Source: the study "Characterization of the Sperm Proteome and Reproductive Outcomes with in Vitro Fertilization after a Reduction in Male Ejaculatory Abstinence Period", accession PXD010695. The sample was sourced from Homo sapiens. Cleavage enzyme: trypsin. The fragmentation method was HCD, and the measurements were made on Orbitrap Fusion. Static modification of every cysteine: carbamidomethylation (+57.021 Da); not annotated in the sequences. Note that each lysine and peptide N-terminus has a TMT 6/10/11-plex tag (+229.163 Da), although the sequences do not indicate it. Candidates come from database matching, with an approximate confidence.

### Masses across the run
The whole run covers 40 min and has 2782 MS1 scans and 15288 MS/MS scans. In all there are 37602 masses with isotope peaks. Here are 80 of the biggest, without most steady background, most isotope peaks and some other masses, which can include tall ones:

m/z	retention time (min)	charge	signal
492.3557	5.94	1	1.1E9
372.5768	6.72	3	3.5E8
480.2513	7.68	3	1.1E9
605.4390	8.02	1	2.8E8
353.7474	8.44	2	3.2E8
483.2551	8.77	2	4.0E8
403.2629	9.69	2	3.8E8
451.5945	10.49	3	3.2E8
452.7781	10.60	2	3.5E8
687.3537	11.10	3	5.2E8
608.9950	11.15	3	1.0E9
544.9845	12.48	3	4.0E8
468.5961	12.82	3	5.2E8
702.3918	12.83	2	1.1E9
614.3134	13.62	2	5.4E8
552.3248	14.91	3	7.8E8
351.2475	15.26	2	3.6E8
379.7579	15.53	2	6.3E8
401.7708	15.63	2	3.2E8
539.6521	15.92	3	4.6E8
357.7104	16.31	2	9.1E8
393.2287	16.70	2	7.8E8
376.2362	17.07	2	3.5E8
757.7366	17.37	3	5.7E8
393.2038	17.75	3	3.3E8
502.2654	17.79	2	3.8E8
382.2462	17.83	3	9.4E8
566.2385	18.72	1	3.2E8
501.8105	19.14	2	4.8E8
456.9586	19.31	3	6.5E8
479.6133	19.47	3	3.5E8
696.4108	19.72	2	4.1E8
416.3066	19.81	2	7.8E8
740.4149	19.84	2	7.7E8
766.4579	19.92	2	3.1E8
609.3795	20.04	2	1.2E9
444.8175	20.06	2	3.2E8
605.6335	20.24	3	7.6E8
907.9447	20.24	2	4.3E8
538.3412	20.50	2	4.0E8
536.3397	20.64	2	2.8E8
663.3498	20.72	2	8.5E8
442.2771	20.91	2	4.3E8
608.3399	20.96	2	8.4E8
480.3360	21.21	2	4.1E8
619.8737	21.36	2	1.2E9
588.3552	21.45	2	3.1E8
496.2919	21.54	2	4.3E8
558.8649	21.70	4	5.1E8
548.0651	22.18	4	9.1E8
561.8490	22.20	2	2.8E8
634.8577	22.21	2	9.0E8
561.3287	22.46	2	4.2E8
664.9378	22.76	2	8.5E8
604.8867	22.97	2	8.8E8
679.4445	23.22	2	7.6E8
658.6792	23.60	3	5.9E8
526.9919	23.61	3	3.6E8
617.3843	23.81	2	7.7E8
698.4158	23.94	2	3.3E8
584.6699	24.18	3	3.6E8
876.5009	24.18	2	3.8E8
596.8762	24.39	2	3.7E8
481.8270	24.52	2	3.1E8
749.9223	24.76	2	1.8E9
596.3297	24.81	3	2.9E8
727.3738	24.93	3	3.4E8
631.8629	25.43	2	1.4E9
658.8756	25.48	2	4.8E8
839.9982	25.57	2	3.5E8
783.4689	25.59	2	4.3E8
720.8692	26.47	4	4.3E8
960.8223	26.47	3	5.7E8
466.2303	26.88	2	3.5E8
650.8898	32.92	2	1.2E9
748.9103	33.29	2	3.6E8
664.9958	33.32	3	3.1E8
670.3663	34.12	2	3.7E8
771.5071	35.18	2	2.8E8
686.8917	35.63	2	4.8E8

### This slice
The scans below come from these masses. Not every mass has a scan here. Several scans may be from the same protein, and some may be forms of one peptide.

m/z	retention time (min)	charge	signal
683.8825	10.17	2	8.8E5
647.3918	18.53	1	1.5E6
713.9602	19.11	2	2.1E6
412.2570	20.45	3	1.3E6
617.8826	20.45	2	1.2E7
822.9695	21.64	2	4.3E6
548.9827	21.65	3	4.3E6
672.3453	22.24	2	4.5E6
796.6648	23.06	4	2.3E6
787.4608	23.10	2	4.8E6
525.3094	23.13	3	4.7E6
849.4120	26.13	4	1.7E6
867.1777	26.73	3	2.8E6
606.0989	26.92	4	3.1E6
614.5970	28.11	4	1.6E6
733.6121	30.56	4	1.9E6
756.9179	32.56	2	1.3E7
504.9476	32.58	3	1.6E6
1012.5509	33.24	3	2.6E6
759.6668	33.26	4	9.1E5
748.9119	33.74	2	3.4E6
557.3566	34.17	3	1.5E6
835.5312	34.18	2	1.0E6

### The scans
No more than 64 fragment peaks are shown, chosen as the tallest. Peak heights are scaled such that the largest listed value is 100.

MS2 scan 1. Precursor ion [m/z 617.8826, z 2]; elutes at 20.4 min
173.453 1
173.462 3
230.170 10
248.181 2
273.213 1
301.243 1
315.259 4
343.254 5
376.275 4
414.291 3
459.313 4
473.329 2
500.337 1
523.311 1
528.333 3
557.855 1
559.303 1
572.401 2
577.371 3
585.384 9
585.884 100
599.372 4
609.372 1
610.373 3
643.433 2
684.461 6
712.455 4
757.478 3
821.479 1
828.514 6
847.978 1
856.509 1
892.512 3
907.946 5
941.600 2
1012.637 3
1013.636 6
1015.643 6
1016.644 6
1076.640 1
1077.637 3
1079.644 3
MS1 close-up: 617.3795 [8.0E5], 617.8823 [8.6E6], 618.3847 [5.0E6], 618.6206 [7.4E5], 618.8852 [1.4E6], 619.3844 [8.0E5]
Candidates:
1. IANAIM(ox)K [0.99]
Source protein: Fumarate hydratase, mitochondrial (FH, P07954)
Matched peaks:
| m/z | ion |
|---|---|
| 230.17 | intact tag |
| 315.26 | a1 |
| 343.25 | b1 |
| 376.28 | y1 |
| 414.29 | b2 |
| 459.31 | y2-64 |
| 500.34 | a3 |
| 523.31 | y2 |
| 528.33 | b3 |
| 585.88 | precursor-64(2+) |
| 599.37 | b4 |
| 609.37 | precursor-17(2+) |
| 643.43 | y4-64 |
| 684.46 | a5 |
| 712.46 | b5 |
| 757.48 | y5-64 |
| 821.48 | y5 |
| 828.51 | y6-64 |
| 892.51 | y6 |

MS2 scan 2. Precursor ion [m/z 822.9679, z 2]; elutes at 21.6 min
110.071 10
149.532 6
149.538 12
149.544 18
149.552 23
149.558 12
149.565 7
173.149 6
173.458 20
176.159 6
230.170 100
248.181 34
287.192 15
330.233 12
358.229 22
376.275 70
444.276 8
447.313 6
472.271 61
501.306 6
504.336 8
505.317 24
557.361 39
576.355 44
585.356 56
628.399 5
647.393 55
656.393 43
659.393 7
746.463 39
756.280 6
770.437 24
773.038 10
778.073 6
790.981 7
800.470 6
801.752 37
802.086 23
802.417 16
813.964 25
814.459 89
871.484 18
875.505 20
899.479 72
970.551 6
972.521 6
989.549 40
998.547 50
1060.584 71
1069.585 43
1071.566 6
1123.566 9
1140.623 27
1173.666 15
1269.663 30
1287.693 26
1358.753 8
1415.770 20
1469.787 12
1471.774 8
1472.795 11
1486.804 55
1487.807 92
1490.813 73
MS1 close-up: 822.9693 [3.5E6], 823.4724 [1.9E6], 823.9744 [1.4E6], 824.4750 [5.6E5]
Candidates:
1. GANIANEVAAEK [0.99]
Source protein: Glycerol-3-phosphate dehydrogenase 1-like protein (GPD1L, Q8N335)
Matched peaks:
| m/z | ion |
|---|---|
| 230.17 | intact tag |
| 287.19 | b1 |
| 330.23 | a2 |
| 358.23 | b2 |
| 376.28 | y1 |
| 444.28 | a3 |
| 472.27 | b3 |
| 505.32 | y2 |
| 557.36 | a4 |
| 576.36 | y3 |
| 585.36 | b4 |
| 628.40 | a5 |
| 647.39 | y4 |
| 656.39 | b5 |
| 746.46 | y5 |
| 770.44 | b6 |
| 813.96 | precursor-18(2+) |
| 814.46 | precursor-17(2+) |
| 871.48 | a7 |
| 875.51 | y6 |
| 899.48 | b7 |
| 970.55 | a8 |
| 972.52 | y7-17 |
| 989.55 | y7 |
| 998.55 | b8 |
| 1060.58 | y8 |
| 1069.59 | b9 |
| 1140.62 | b10 |
| 1173.67 | y9 |
| 1269.66 | b11 |
| 1358.75 | y11 |

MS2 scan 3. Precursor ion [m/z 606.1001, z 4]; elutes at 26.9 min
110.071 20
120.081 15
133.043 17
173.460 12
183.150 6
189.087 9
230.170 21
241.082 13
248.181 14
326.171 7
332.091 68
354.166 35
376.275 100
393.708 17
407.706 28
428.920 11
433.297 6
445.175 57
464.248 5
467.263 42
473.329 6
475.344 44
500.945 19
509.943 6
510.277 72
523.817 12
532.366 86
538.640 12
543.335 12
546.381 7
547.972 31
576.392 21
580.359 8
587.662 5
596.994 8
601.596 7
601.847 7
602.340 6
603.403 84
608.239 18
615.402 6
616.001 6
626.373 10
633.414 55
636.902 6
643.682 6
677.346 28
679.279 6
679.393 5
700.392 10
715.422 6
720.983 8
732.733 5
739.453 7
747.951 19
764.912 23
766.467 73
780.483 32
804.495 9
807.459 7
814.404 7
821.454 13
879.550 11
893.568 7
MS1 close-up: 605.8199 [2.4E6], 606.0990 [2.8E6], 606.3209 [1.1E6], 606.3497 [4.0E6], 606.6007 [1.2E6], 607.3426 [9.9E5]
Candidates:
1. EFGGGHIKDELFGTVK [0.99]
Source protein: Twinfilin-2 (TWF2, Q6IBS0)
Matched peaks:
| m/z | ion |
|---|---|
| 110.07 | immonium H |
| 120.08 | immonium F |
| 230.17 | intact tag |
| 376.28 | y1 |
| 407.71 | b6(2+) |
| 428.92 | b8(3+) |
| 464.25 | b7(2+) |
| 467.26 | b9(3+) |
| 475.34 | y2 |
| 510.28 | b10(3+) |
| 547.97 | b11(3+) |
| 576.39 | y3 |
| 596.99 | b12(3+) |
| 601.60 | precursor-18(4+) |
| 601.85 | precursor-17(4+) |
| 615.40 | y4-18 |
| 616.00 | b13(3+) |
| 633.41 | y4 |
| 677.35 | b5 |
| 700.39 | b9(2+) |
| 715.42 | int. IKDE |
| 747.95 | y9(2+) |
| 764.91 | b10(2+) |
| 780.48 | y5 |
| 804.50 | y10(2+) |
| 814.40 | b6 |
| 821.45 | b11(2+) |
| 893.57 | y6 |

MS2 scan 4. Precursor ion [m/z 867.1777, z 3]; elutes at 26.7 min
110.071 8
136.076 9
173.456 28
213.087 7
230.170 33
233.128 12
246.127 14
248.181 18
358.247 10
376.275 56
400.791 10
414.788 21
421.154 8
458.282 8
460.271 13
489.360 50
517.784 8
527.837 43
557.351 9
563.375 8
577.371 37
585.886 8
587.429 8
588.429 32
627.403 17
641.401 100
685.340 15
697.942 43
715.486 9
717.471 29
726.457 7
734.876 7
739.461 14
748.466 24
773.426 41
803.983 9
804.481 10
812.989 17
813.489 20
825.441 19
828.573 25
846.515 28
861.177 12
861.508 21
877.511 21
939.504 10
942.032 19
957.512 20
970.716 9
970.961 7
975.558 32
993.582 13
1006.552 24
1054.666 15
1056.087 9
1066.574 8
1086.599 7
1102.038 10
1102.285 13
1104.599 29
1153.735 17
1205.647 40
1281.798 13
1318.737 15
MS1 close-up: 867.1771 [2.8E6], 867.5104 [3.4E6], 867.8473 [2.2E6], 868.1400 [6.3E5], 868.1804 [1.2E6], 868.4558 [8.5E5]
Candidates:
1. KQLPEVQLTEEEEVIK [0.99]
Source protein: Adenylate kinase 9 (AK9, Q5TCS8)
Matched peaks:
| m/z | ion |
|---|---|
| 230.17 | intact tag |
| 358.25 | b2(2+) |
| 376.28 | y1 |
| 414.79 | b3(2+) |
| 489.36 | y2 |
| 527.84 | b5(2+) |
| 577.37 | b6(2+) |
| 587.43 | b1 |
| 588.43 | y3 |
| 641.40 | b7(2+) |
| 697.94 | b8(2+) |
| 715.49 | b2 |
| 717.47 | y4 |
| 739.46 | b9-18(2+) |
| 748.47 | b9(2+) |
| 773.43 | y11(2+) |
| 803.98 | b10-18(2+) |
| 804.48 | b10-17(2+) |
| 812.99 | b10(2+) |
| 813.49 | b10(2+) M+1 |
| 828.57 | b3 |
| 846.52 | y5 |
| 861.18 | precursor-18(3+) |
| 861.51 | precursor-17(3+) |
| 877.51 | b11(2+) |
| 942.03 | b12(2+) |
| 975.56 | y6 |
| 1006.55 | b13(2+) |
| 1054.67 | b5 |
| 1056.09 | b14(2+) |
| 1104.60 | y7 |
| 1153.74 | b6 |
| 1205.65 | y8 |
| 1281.80 | b7 |
| 1318.74 | y9 |

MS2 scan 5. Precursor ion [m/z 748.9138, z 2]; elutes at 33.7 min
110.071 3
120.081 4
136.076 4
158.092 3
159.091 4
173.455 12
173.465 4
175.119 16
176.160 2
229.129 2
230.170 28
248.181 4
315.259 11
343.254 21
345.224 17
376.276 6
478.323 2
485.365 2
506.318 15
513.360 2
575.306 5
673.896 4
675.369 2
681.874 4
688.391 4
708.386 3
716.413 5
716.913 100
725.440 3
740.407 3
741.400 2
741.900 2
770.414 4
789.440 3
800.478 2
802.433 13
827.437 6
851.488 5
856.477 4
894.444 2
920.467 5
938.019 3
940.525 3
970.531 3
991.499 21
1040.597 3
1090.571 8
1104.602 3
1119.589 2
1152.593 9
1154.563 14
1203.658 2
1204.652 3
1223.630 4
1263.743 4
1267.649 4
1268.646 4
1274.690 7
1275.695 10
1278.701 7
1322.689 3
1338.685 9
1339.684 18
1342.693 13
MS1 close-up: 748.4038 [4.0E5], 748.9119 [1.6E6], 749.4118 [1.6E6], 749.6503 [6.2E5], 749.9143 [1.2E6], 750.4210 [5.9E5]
Candidates:
1. LGLM(ox)EMIAFAR [0.80]
2. something unlisted [0.20]
Source protein: Glycerol-3-phosphate dehydrogenase 1-like protein (GPD1L, Q8N335), if the peptide is right
Matched peaks:
| m/z | ion |
|---|---|
| 120.08 | immonium F |
| 158.09 | y1-17 |
| 175.12 | y1 |
| 229.13 | y2-17 |
| 230.17 | intact tag |
| 315.26 | a1 |
| 343.25 | b1 |
| 485.37 | a3 |
| 513.36 | b3 |
| 708.39 | y6 |
| 716.91 | precursor-64(2+) |
| 725.44 | b5-64 |
| 740.41 | precursor-17(2+) |
| 789.44 | b5 |
| 856.48 | b6-64 |
| 920.47 | b6 |
| 1040.60 | b8-64 |
| 1090.57 | y10-64 |
| 1104.60 | b8 |
| 1154.56 | y10 |
| 1322.69 | b10 |
Probably mixed in: LYPFTWDAVR [z=2] - y3 345.22, b2 506.32, b5 851.49, y7 894.44, y8 991.50, b7 1152.59, b8 1223.63

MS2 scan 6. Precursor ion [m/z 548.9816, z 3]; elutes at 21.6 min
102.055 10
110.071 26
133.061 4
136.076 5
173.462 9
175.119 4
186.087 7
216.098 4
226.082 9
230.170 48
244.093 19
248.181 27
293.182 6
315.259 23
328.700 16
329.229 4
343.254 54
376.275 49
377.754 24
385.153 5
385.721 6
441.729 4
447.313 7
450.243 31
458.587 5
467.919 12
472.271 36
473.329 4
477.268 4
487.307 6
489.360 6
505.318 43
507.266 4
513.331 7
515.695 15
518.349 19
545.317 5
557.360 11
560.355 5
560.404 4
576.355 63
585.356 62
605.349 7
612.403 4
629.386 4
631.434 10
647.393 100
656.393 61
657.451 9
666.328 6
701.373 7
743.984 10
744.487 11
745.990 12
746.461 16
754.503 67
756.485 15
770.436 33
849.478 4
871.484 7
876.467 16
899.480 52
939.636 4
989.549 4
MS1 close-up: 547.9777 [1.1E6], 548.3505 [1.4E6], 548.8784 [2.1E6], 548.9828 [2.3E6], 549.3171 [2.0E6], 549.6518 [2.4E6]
The same neutral mass as scan 2, in a different charge state and at about the same time. Recurring here: that scan's b6, b7, y1, y2, y3, y4, y5 and y7.
Candidates:
1. GANIANEVAAEK [0.99]
Source protein: Glycerol-3-phosphate dehydrogenase 1-like protein (GPD1L, Q8N335)
Matched peaks:
| m/z | ion |
|---|---|
| 102.06 | immonium E |
| 186.09 | int. AN |
| 216.10 | int. NE-28 |
| 226.08 | int. NE-18 |
| 230.17 | intact tag |
| 244.09 | int. NE |
| 376.28 | y1 |
| 472.27 | b3 |
| 487.31 | y2-18 |
| 505.32 | y2 |
| 557.36 | a4 |
| 576.36 | y3 |
| 585.36 | b4 |
| 629.39 | y4-18 |
| 647.39 | y4 |
| 656.39 | b5 |
| 746.46 | y5 |
| 770.44 | b6 |
| 871.48 | a7 |
| 899.48 | b7 |
| 989.55 | y7 |

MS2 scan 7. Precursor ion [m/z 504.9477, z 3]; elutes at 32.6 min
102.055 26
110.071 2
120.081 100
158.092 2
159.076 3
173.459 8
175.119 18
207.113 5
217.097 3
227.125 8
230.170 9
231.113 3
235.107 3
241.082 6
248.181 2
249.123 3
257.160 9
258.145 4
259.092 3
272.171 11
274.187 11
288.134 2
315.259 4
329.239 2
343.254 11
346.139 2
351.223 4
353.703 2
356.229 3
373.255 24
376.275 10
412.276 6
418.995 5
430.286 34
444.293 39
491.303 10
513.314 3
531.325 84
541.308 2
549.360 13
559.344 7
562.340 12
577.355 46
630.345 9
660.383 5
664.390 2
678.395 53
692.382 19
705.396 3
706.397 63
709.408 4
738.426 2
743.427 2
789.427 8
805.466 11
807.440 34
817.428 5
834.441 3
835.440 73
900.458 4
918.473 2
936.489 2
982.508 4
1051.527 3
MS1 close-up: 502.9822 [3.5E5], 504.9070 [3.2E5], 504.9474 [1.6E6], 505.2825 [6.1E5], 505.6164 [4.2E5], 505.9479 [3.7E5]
Candidates:
1. ISFEEFSAVVR [0.99]
Source protein: Calcineurin subunit B type 2 (PPP3R2, Q96LZ3)
Matched peaks:
| m/z | ion |
|---|---|
| 102.06 | immonium E |
| 120.08 | immonium F |
| 158.09 | y1-17 |
| 159.08 | int. SA |
| 175.12 | y1 |
| 207.11 | int. SF-28 |
| 217.10 | int. SF-18 |
| 230.17 | intact tag |
| 235.11 | int. SF |
| 241.08 | int. EE-18 |
| 257.16 | y2-17 |
| 258.15 | int. SAV |
| 259.09 | int. EE |
| 274.19 | y2 |
| 315.26 | a1 |
| 343.25 | b1 |
| 356.23 | y3-17 |
| 373.26 | y3 |
| 412.28 | b2-18 |
| 430.29 | b2 |
| 444.29 | y4 |
| 513.31 | y5-18 |
| 531.33 | y5 |
| 549.36 | a3 |
| 559.34 | b3-18 |
| 577.36 | b3 |
| 660.38 | y6-18 |
| 678.40 | y6 |
| 706.40 | b4 |
| 789.43 | y7-18 |
| 807.44 | y7 |
| 817.43 | b5-18 |
| 835.44 | b5 |
| 918.47 | y8-18 |
| 982.51 | b6 |
| 1051.53 | b7-18 |

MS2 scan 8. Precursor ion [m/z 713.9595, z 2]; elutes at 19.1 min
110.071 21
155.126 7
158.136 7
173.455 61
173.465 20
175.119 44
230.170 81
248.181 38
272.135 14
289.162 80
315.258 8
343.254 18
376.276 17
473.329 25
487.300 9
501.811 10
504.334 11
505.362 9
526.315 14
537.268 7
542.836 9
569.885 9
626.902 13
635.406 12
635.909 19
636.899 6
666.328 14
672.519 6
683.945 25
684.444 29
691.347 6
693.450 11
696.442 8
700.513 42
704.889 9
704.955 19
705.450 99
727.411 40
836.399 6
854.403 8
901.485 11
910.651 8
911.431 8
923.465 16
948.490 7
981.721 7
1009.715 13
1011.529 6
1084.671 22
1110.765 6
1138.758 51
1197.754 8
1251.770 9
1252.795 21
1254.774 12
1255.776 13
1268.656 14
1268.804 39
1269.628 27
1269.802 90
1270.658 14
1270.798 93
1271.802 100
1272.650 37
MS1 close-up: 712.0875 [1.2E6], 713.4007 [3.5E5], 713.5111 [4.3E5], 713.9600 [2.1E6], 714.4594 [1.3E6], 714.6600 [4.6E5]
Candidates:
1. LKPLVENR [0.98]
Source protein: Adenylate kinase 9 (AK9, Q5TCS8)
Matched peaks:
| m/z | ion |
|---|---|
| 175.12 | y1 |
| 230.17 | intact tag |
| 272.14 | y2-17 |
| 289.16 | y2 |
| 315.26 | a1 |
| 343.25 | b1 |
| 505.36 | b5(2+) |
| 542.84 | y7(2+) |
| 569.89 | b6(2+) |
| 626.90 | b7(2+) |
| 672.52 | a2 |
| 700.51 | b2 |
| 704.96 | precursor-18(2+) |
| 705.45 | precursor-17(2+) |
| 727.41 | y6 |
| 910.65 | b4 |
| 981.72 | a5 |
| 1009.72 | b5 |
| 1084.67 | y7 |
| 1110.77 | a6 |
| 1138.76 | b6 |
| 1252.80 | b7 |

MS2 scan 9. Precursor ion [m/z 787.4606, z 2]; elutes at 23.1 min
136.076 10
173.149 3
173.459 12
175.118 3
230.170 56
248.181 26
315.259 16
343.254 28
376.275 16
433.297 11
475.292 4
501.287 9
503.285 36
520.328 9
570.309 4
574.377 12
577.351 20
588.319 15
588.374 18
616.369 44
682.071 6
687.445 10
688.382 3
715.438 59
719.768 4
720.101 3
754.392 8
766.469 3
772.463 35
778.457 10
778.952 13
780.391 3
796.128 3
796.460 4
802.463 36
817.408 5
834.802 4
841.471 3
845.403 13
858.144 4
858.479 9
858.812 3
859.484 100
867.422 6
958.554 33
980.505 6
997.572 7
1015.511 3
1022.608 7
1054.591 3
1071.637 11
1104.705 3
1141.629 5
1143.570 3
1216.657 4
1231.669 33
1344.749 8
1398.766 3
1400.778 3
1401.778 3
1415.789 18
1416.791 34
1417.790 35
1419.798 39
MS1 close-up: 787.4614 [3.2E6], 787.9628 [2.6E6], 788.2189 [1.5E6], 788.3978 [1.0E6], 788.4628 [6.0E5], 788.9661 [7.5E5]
Candidates:
1. ICLVGPQGSGK [0.99]
Source protein: Adenylate kinase 9 (AK9, Q5TCS8)
Matched peaks:
| m/z | ion |
|---|---|
| 230.17 | intact tag |
| 315.26 | a1 |
| 343.25 | b1 |
| 376.28 | y1 |
| 433.30 | y2 |
| 475.29 | a2 |
| 503.29 | b2 |
| 520.33 | y3 |
| 577.35 | y4 |
| 588.37 | a3 |
| 616.37 | b3 |
| 687.45 | a4 |
| 688.38 | y5-17 |
| 715.44 | b4 |
| 772.46 | b5 |
| 778.46 | precursor-18(2+) |
| 778.95 | precursor-17(2+) |
| 802.46 | y6 |
| 841.47 | y7-18 |
| 859.48 | y7 |
| 958.55 | y8 |
| 997.57 | b7 |
| 1054.59 | b8 |
| 1071.64 | y9 |
| 1141.63 | b9 |
| 1231.67 | y10 |

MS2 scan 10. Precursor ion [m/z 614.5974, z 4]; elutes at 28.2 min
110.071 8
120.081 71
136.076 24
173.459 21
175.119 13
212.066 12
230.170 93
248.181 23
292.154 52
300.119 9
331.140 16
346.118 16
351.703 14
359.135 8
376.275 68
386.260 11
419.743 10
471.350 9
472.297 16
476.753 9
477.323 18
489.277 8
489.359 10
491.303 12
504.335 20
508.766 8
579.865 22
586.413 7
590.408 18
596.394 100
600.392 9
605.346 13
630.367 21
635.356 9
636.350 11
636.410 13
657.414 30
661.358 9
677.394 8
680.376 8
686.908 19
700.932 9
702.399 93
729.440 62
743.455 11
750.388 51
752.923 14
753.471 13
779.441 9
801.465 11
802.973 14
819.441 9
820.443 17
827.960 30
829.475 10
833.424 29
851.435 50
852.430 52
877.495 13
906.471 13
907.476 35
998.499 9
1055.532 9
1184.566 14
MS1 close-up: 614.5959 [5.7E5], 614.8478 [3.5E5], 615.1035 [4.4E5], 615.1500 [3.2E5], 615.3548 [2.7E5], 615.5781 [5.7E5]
Candidates:
1. IEYDTFGELKVPNDK [0.99]
Source protein: Fumarate hydratase, mitochondrial (FH, P07954)
Matched peaks:
| m/z | ion |
|---|---|
| 120.08 | immonium F |
| 136.08 | immonium Y |
| 230.17 | intact tag |
| 351.70 | y4(2+) |
| 376.28 | y1 |
| 471.35 | int. LK |
| 472.30 | b2 |
| 491.30 | y2 |
| 579.87 | y6(2+) |
| 600.39 | int. ELK |
| 605.35 | y3 |
| 635.36 | b3 |
| 636.41 | y7(2+) |
| 657.41 | int. GELK |
| 700.93 | y8(2+) |
| 702.40 | y4 |
| 729.44 | y9(2+) |
| 750.39 | b4 |
| 801.47 | y5 |
| 802.97 | y10(2+) |
| 819.44 | b10-17(2+) |
| 827.96 | b10(2+) |
| 833.42 | b5-18 |
| 851.44 | b5 |
| 877.50 | b11(2+) |
| 998.50 | b6 |
| 1055.53 | b7 |
| 1184.57 | b8 |

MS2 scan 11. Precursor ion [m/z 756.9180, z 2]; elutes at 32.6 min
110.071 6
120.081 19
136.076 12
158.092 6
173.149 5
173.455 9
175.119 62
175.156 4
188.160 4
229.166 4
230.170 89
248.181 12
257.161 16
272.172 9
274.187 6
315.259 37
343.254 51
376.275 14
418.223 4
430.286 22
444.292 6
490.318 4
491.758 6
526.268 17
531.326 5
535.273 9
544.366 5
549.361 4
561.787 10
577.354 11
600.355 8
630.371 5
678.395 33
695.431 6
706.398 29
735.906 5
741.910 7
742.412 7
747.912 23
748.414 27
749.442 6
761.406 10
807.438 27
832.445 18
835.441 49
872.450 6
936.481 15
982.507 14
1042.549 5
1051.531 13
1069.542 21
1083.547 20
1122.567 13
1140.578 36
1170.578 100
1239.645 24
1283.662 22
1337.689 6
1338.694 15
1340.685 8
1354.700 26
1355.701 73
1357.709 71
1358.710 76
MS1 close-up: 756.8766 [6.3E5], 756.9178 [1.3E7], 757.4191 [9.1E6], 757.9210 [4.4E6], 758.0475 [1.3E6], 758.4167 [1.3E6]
Same neutral mass as scan 7, at another charge and at about the same time. Recurring here: scan 7's b5, b6, y1, y2, y4, y5, y6 and y7.
Candidates:
1. ISFEEFSAVVR [0.99]
Source protein: Calcineurin subunit B type 2 (PPP3R2, Q96LZ3)
Matched peaks:
| m/z | ion |
|---|---|
| 120.08 | immonium F |
| 158.09 | y1-17 |
| 175.12 | y1 |
| 230.17 | intact tag |
| 257.16 | y2-17 |
| 274.19 | y2 |
| 315.26 | a1 |
| 343.25 | b1 |
| 430.29 | b2 |
| 444.29 | y4 |
| 531.33 | y5 |
| 549.36 | a3 |
| 577.35 | b3 |
| 678.40 | y6 |
| 706.40 | b4 |
| 747.91 | precursor-18(2+) |
| 748.41 | precursor-18(2+) M+1 |
| 807.44 | y7 |
| 835.44 | b5 |
| 936.48 | y8 |
| 982.51 | b6 |
| 1051.53 | b7-18 |
| 1069.54 | b7 |
| 1083.55 | y9 |
| 1122.57 | b8-18 |
| 1140.58 | b8 |
| 1170.58 | y10 |
| 1239.65 | b9 |

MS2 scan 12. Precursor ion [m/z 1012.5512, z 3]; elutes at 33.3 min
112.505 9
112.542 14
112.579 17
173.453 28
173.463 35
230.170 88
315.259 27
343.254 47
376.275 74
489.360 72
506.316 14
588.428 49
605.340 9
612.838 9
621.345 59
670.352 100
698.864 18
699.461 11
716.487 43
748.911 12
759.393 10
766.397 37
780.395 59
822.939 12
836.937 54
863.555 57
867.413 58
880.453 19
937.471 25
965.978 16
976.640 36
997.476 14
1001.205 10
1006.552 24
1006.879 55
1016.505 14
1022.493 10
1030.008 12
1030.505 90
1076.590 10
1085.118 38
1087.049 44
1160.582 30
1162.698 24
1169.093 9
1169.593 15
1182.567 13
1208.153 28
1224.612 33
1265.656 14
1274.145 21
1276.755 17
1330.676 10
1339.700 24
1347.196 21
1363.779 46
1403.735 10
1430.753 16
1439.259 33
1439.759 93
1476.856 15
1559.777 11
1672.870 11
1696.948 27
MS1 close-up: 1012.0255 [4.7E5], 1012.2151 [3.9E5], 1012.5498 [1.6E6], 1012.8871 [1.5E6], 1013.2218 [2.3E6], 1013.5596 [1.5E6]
Candidates:
1. IYDMDKDGYISNGELFQVLK [0.99]
Source protein: Calcineurin subunit B type 2 (PPP3R2, Q96LZ3) (or a close relative)
Matched peaks:
| m/z | ion |
|---|---|
| 230.17 | intact tag |
| 315.26 | a1 |
| 343.25 | b1 |
| 376.28 | y1 |
| 489.36 | y2 |
| 506.32 | b2 |
| 588.43 | y3 |
| 612.84 | b6(2+) |
| 621.35 | b3 |
| 670.35 | b7(2+) |
| 698.86 | b8(2+) |
| 699.46 | y4-17 |
| 716.49 | y4 |
| 780.40 | b9(2+) |
| 836.94 | b10(2+) |
| 863.56 | y5 |
| 867.41 | b5 |
| 880.45 | b11(2+) |
| 937.47 | b12(2+) |
| 965.98 | b13(2+) |
| 976.64 | y6 |
| 1006.55 | precursor-18(3+) |
| 1006.88 | precursor-17(3+) |
| 1030.51 | b14(2+) |
| 1085.12 | y15(2+) |
| 1087.05 | b15(2+) |
| 1160.58 | b16(2+) |
| 1162.70 | y8 |
| 1208.15 | y17(2+) |
| 1224.61 | b17(2+) |
| 1265.66 | y18(2+) |
| 1274.15 | b18(2+) |
| 1276.76 | y9 |
| 1330.68 | b19(2+) |
| 1339.70 | b7 |
| 1347.20 | y19(2+) |
| 1363.78 | y10 |
| 1476.86 | y11 |
| 1559.78 | b9 |
| 1672.87 | b10 |
| 1696.95 | y13 |

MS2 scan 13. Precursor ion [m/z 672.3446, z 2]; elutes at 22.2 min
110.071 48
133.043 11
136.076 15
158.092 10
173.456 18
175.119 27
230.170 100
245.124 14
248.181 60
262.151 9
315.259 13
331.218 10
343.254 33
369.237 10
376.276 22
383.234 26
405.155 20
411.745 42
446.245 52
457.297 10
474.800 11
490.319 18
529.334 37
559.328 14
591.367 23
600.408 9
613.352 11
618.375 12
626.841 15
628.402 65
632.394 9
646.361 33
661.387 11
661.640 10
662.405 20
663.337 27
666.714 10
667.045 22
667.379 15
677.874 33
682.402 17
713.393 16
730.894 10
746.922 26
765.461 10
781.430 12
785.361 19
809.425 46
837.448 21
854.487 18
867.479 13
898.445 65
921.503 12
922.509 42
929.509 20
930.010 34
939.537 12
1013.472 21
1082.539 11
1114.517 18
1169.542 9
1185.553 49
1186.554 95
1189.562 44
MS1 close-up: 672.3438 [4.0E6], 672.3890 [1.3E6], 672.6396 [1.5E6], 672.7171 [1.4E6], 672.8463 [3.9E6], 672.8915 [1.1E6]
Candidates:
1. TDLSYLCSR [0.99]
Source protein: Phosphorylase b kinase regulatory subunit alpha, skeletal muscle isoform (PHKA1, P46020)
Matched peaks:
| m/z | ion |
|---|---|
| 133.04 | immonium C(cam) |
| 136.08 | immonium Y |
| 158.09 | y1-17 |
| 175.12 | y1 |
| 230.17 | intact tag |
| 245.12 | y2-17 |
| 262.15 | y2 |
| 331.22 | b1 |
| 405.16 | y3-17 |
| 446.25 | b2 |
| 559.33 | b3 |
| 646.36 | b4 |
| 663.34 | precursor-18(2+) |
| 781.43 | a5 |
| 785.36 | y6 |
| 809.43 | b5 |
| 898.45 | y7 |
| 922.51 | b6 |
| 1013.47 | y8 |
| 1082.54 | b7 |

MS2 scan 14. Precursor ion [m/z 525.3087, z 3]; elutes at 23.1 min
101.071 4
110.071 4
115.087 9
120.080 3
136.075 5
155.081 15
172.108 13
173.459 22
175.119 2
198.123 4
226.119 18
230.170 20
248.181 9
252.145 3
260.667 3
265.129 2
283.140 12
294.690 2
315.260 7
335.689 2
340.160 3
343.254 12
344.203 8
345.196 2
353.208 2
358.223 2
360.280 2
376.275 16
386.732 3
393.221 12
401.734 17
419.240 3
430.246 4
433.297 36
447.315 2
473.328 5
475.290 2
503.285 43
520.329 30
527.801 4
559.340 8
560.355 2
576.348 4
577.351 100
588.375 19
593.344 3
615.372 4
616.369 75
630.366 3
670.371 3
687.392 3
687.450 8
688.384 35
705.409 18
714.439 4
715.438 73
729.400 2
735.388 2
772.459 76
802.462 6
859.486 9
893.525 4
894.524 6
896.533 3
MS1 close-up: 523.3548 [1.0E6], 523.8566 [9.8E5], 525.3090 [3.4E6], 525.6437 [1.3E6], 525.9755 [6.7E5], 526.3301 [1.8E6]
Same neutral mass as scan 9, at another charge and at about the same time. Recurring here: that scan's b4, b5, y1, y2, y3, y4, y6 and y7.
Candidates:
1. ICLVGPQGSGK [0.99]
Source protein: Adenylate kinase 9 (AK9, Q5TCS8)
Matched peaks:
| m/z | ion |
|---|---|
| 101.07 | immonium Q |
| 155.08 | int. GP |
| 198.12 | int. PQ-28 |
| 226.12 | int. PQ |
| 230.17 | intact tag |
| 260.67 | y3(2+) |
| 283.14 | int. GPQ |
| 315.26 | a1 |
| 340.16 | int. GPQG |
| 343.25 | b1 |
| 344.20 | y5-18(2+) |
| 353.21 | y5(2+) |
| 376.28 | y1 |
| 393.22 | y6-17(2+) |
| 401.73 | y6(2+) |
| 430.25 | y7(2+) |
| 433.30 | y2 |
| 475.29 | a2 |
| 503.29 | b2 |
| 520.33 | y3 |
| 559.34 | y4-18 |
| 577.35 | y4 |
| 588.38 | a3 |
| 616.37 | b3 |
| 687.39 | y5-18 |
| 688.38 | y5-17 |
| 705.41 | y5 |
| 715.44 | b4 |
| 772.46 | b5 |
| 802.46 | y6 |
| 859.49 | y7 |

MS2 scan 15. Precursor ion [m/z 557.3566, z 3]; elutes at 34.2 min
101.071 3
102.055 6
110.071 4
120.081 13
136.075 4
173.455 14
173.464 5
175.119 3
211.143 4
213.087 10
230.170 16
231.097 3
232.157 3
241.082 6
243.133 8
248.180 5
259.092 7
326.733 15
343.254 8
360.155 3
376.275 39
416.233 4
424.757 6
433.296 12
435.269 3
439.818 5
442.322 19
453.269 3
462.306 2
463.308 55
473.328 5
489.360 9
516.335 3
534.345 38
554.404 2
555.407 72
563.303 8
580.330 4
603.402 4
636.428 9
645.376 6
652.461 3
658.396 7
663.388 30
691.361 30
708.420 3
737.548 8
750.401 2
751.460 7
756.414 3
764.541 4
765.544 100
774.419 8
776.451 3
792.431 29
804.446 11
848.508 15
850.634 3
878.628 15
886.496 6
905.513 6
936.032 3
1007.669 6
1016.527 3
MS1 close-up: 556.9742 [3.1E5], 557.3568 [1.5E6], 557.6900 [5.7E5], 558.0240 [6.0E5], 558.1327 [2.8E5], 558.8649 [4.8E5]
Candidates:
1. IVIPLIEEASK [0.99]
Source protein: Dual specificity calcium/calmodulin-dependent 3',5'-cyclic nucleotide phosphodiesterase 1A (PDE1A, P54750)
Matched peaks:
| m/z | ion |
|---|---|
| 102.06 | immonium E |
| 211.14 | int. IP |
| 230.17 | intact tag |
| 231.10 | int. EE-28 |
| 232.16 | y2(2+) |
| 241.08 | int. EE-18 |
| 243.13 | int. IE |
| 259.09 | int. EE |
| 343.25 | b1 |
| 376.28 | y1 |
| 442.32 | b2 |
| 453.27 | int. PLIE |
| 463.31 | y2 |
| 516.34 | y3-18 |
| 534.35 | y3 |
| 555.41 | b3 |
| 645.38 | y4-18 |
| 652.46 | b4 |
| 663.39 | y4 |
| 737.55 | a5 |
| 765.54 | b5 |
| 774.42 | y5-18 |
| 792.43 | y5 |
| 850.63 | a6 |
| 878.63 | b6 |
| 905.51 | y6 |
| 1007.67 | b7 |

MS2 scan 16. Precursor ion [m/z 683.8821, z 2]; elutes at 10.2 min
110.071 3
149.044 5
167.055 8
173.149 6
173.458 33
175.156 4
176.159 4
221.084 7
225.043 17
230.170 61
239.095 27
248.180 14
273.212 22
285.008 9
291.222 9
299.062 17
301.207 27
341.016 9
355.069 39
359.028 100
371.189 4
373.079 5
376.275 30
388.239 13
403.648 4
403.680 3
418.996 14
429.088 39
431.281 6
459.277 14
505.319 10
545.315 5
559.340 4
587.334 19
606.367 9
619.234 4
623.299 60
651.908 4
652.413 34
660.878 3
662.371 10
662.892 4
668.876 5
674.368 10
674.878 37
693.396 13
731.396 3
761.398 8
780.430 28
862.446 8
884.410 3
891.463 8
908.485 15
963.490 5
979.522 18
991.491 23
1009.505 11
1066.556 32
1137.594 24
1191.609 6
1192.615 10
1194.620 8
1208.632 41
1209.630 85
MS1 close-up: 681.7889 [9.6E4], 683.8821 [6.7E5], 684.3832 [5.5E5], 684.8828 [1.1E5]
Candidates:
1. ASAQSSTEK [0.99]
Source protein: Uncharacterized protein CXorf66 (CXorf66, Q5JRM2)
Matched peaks:
| m/z | ion |
|---|---|
| 230.17 | intact tag |
| 273.21 | a1 |
| 301.21 | b1 |
| 376.28 | y1 |
| 388.24 | b2 |
| 431.28 | a3 |
| 459.28 | b3 |
| 505.32 | y2 |
| 559.34 | a4 |
| 587.33 | b4 |
| 606.37 | y3 |
| 674.37 | b5 |
| 674.88 | precursor-18(2+) |
| 693.40 | y4 |
| 761.40 | b6 |
| 780.43 | y5 |
| 862.45 | b7 |
| 891.46 | y6-17 |
| 908.49 | y6 |
| 963.49 | a8 |
| 979.52 | y7 |
| 991.49 | b8 |
| 1066.56 | y8 |

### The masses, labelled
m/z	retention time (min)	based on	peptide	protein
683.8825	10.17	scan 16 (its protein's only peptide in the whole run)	ASAQSSTEK	CXorf66 (rests on one peptide)
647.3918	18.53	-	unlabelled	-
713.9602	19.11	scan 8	LKPLVENR	AK9
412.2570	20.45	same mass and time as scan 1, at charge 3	IANAIM(ox)K	FH
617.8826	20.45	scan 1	IANAIM(ox)K	FH
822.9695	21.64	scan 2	GANIANEVAAEK	GPD1L
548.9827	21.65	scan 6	GANIANEVAAEK	GPD1L
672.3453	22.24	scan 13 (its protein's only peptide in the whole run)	TDLSYLCSR	PHKA1 (rests on one peptide)
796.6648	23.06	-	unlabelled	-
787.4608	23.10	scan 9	ICLVGPQGSGK	AK9
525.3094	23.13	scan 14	ICLVGPQGSGK	AK9
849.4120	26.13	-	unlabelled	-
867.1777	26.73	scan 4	KQLPEVQLTEEEEVIK	AK9
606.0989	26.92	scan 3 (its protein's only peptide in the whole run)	EFGGGHIKDELFGTVK	TWF2 (rests on one peptide)
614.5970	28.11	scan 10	IEYDTFGELKVPNDK	FH
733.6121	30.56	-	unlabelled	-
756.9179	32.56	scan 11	ISFEEFSAVVR	PPP3R2
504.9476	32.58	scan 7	ISFEEFSAVVR	PPP3R2
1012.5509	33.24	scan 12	IYDMDKDGYISNGELFQVLK	PPP3R2 (or a close relative)
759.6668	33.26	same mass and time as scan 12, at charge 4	IYDMDKDGYISNGELFQVLK	PPP3R2 (or a close relative)
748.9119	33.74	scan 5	LGLM(ox)EMIAFAR (uncertain)	GPD1L, if the peptide is right
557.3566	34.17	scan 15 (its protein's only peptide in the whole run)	IVIPLIEEASK	PDE1A (rests on one peptide)
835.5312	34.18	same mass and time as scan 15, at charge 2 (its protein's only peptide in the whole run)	IVIPLIEEASK	PDE1A (rests on one peptide)

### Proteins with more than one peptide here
- Scans 1 and 10: 2 peptides of Fumarate hydratase, mitochondrial (FH, P07954). These scans cover residues 52-66 and 116-122 of its 510 residues.
- Scans 4, 8, 9 and 14: 3 peptides of Adenylate kinase 9 (AK9, Q5TCS8). These scans cover residues 994-1004, 1074-1089 and 1312-1319 of its 1911 residues.
- Scans 7, 11 and 12: 2 peptides of Calcineurin subunit B type 2 (PPP3R2, Q96LZ3). These scans cover residues 98-117 and 148-158 of its 170 residues. 1 of the peptides could also come from a close relative.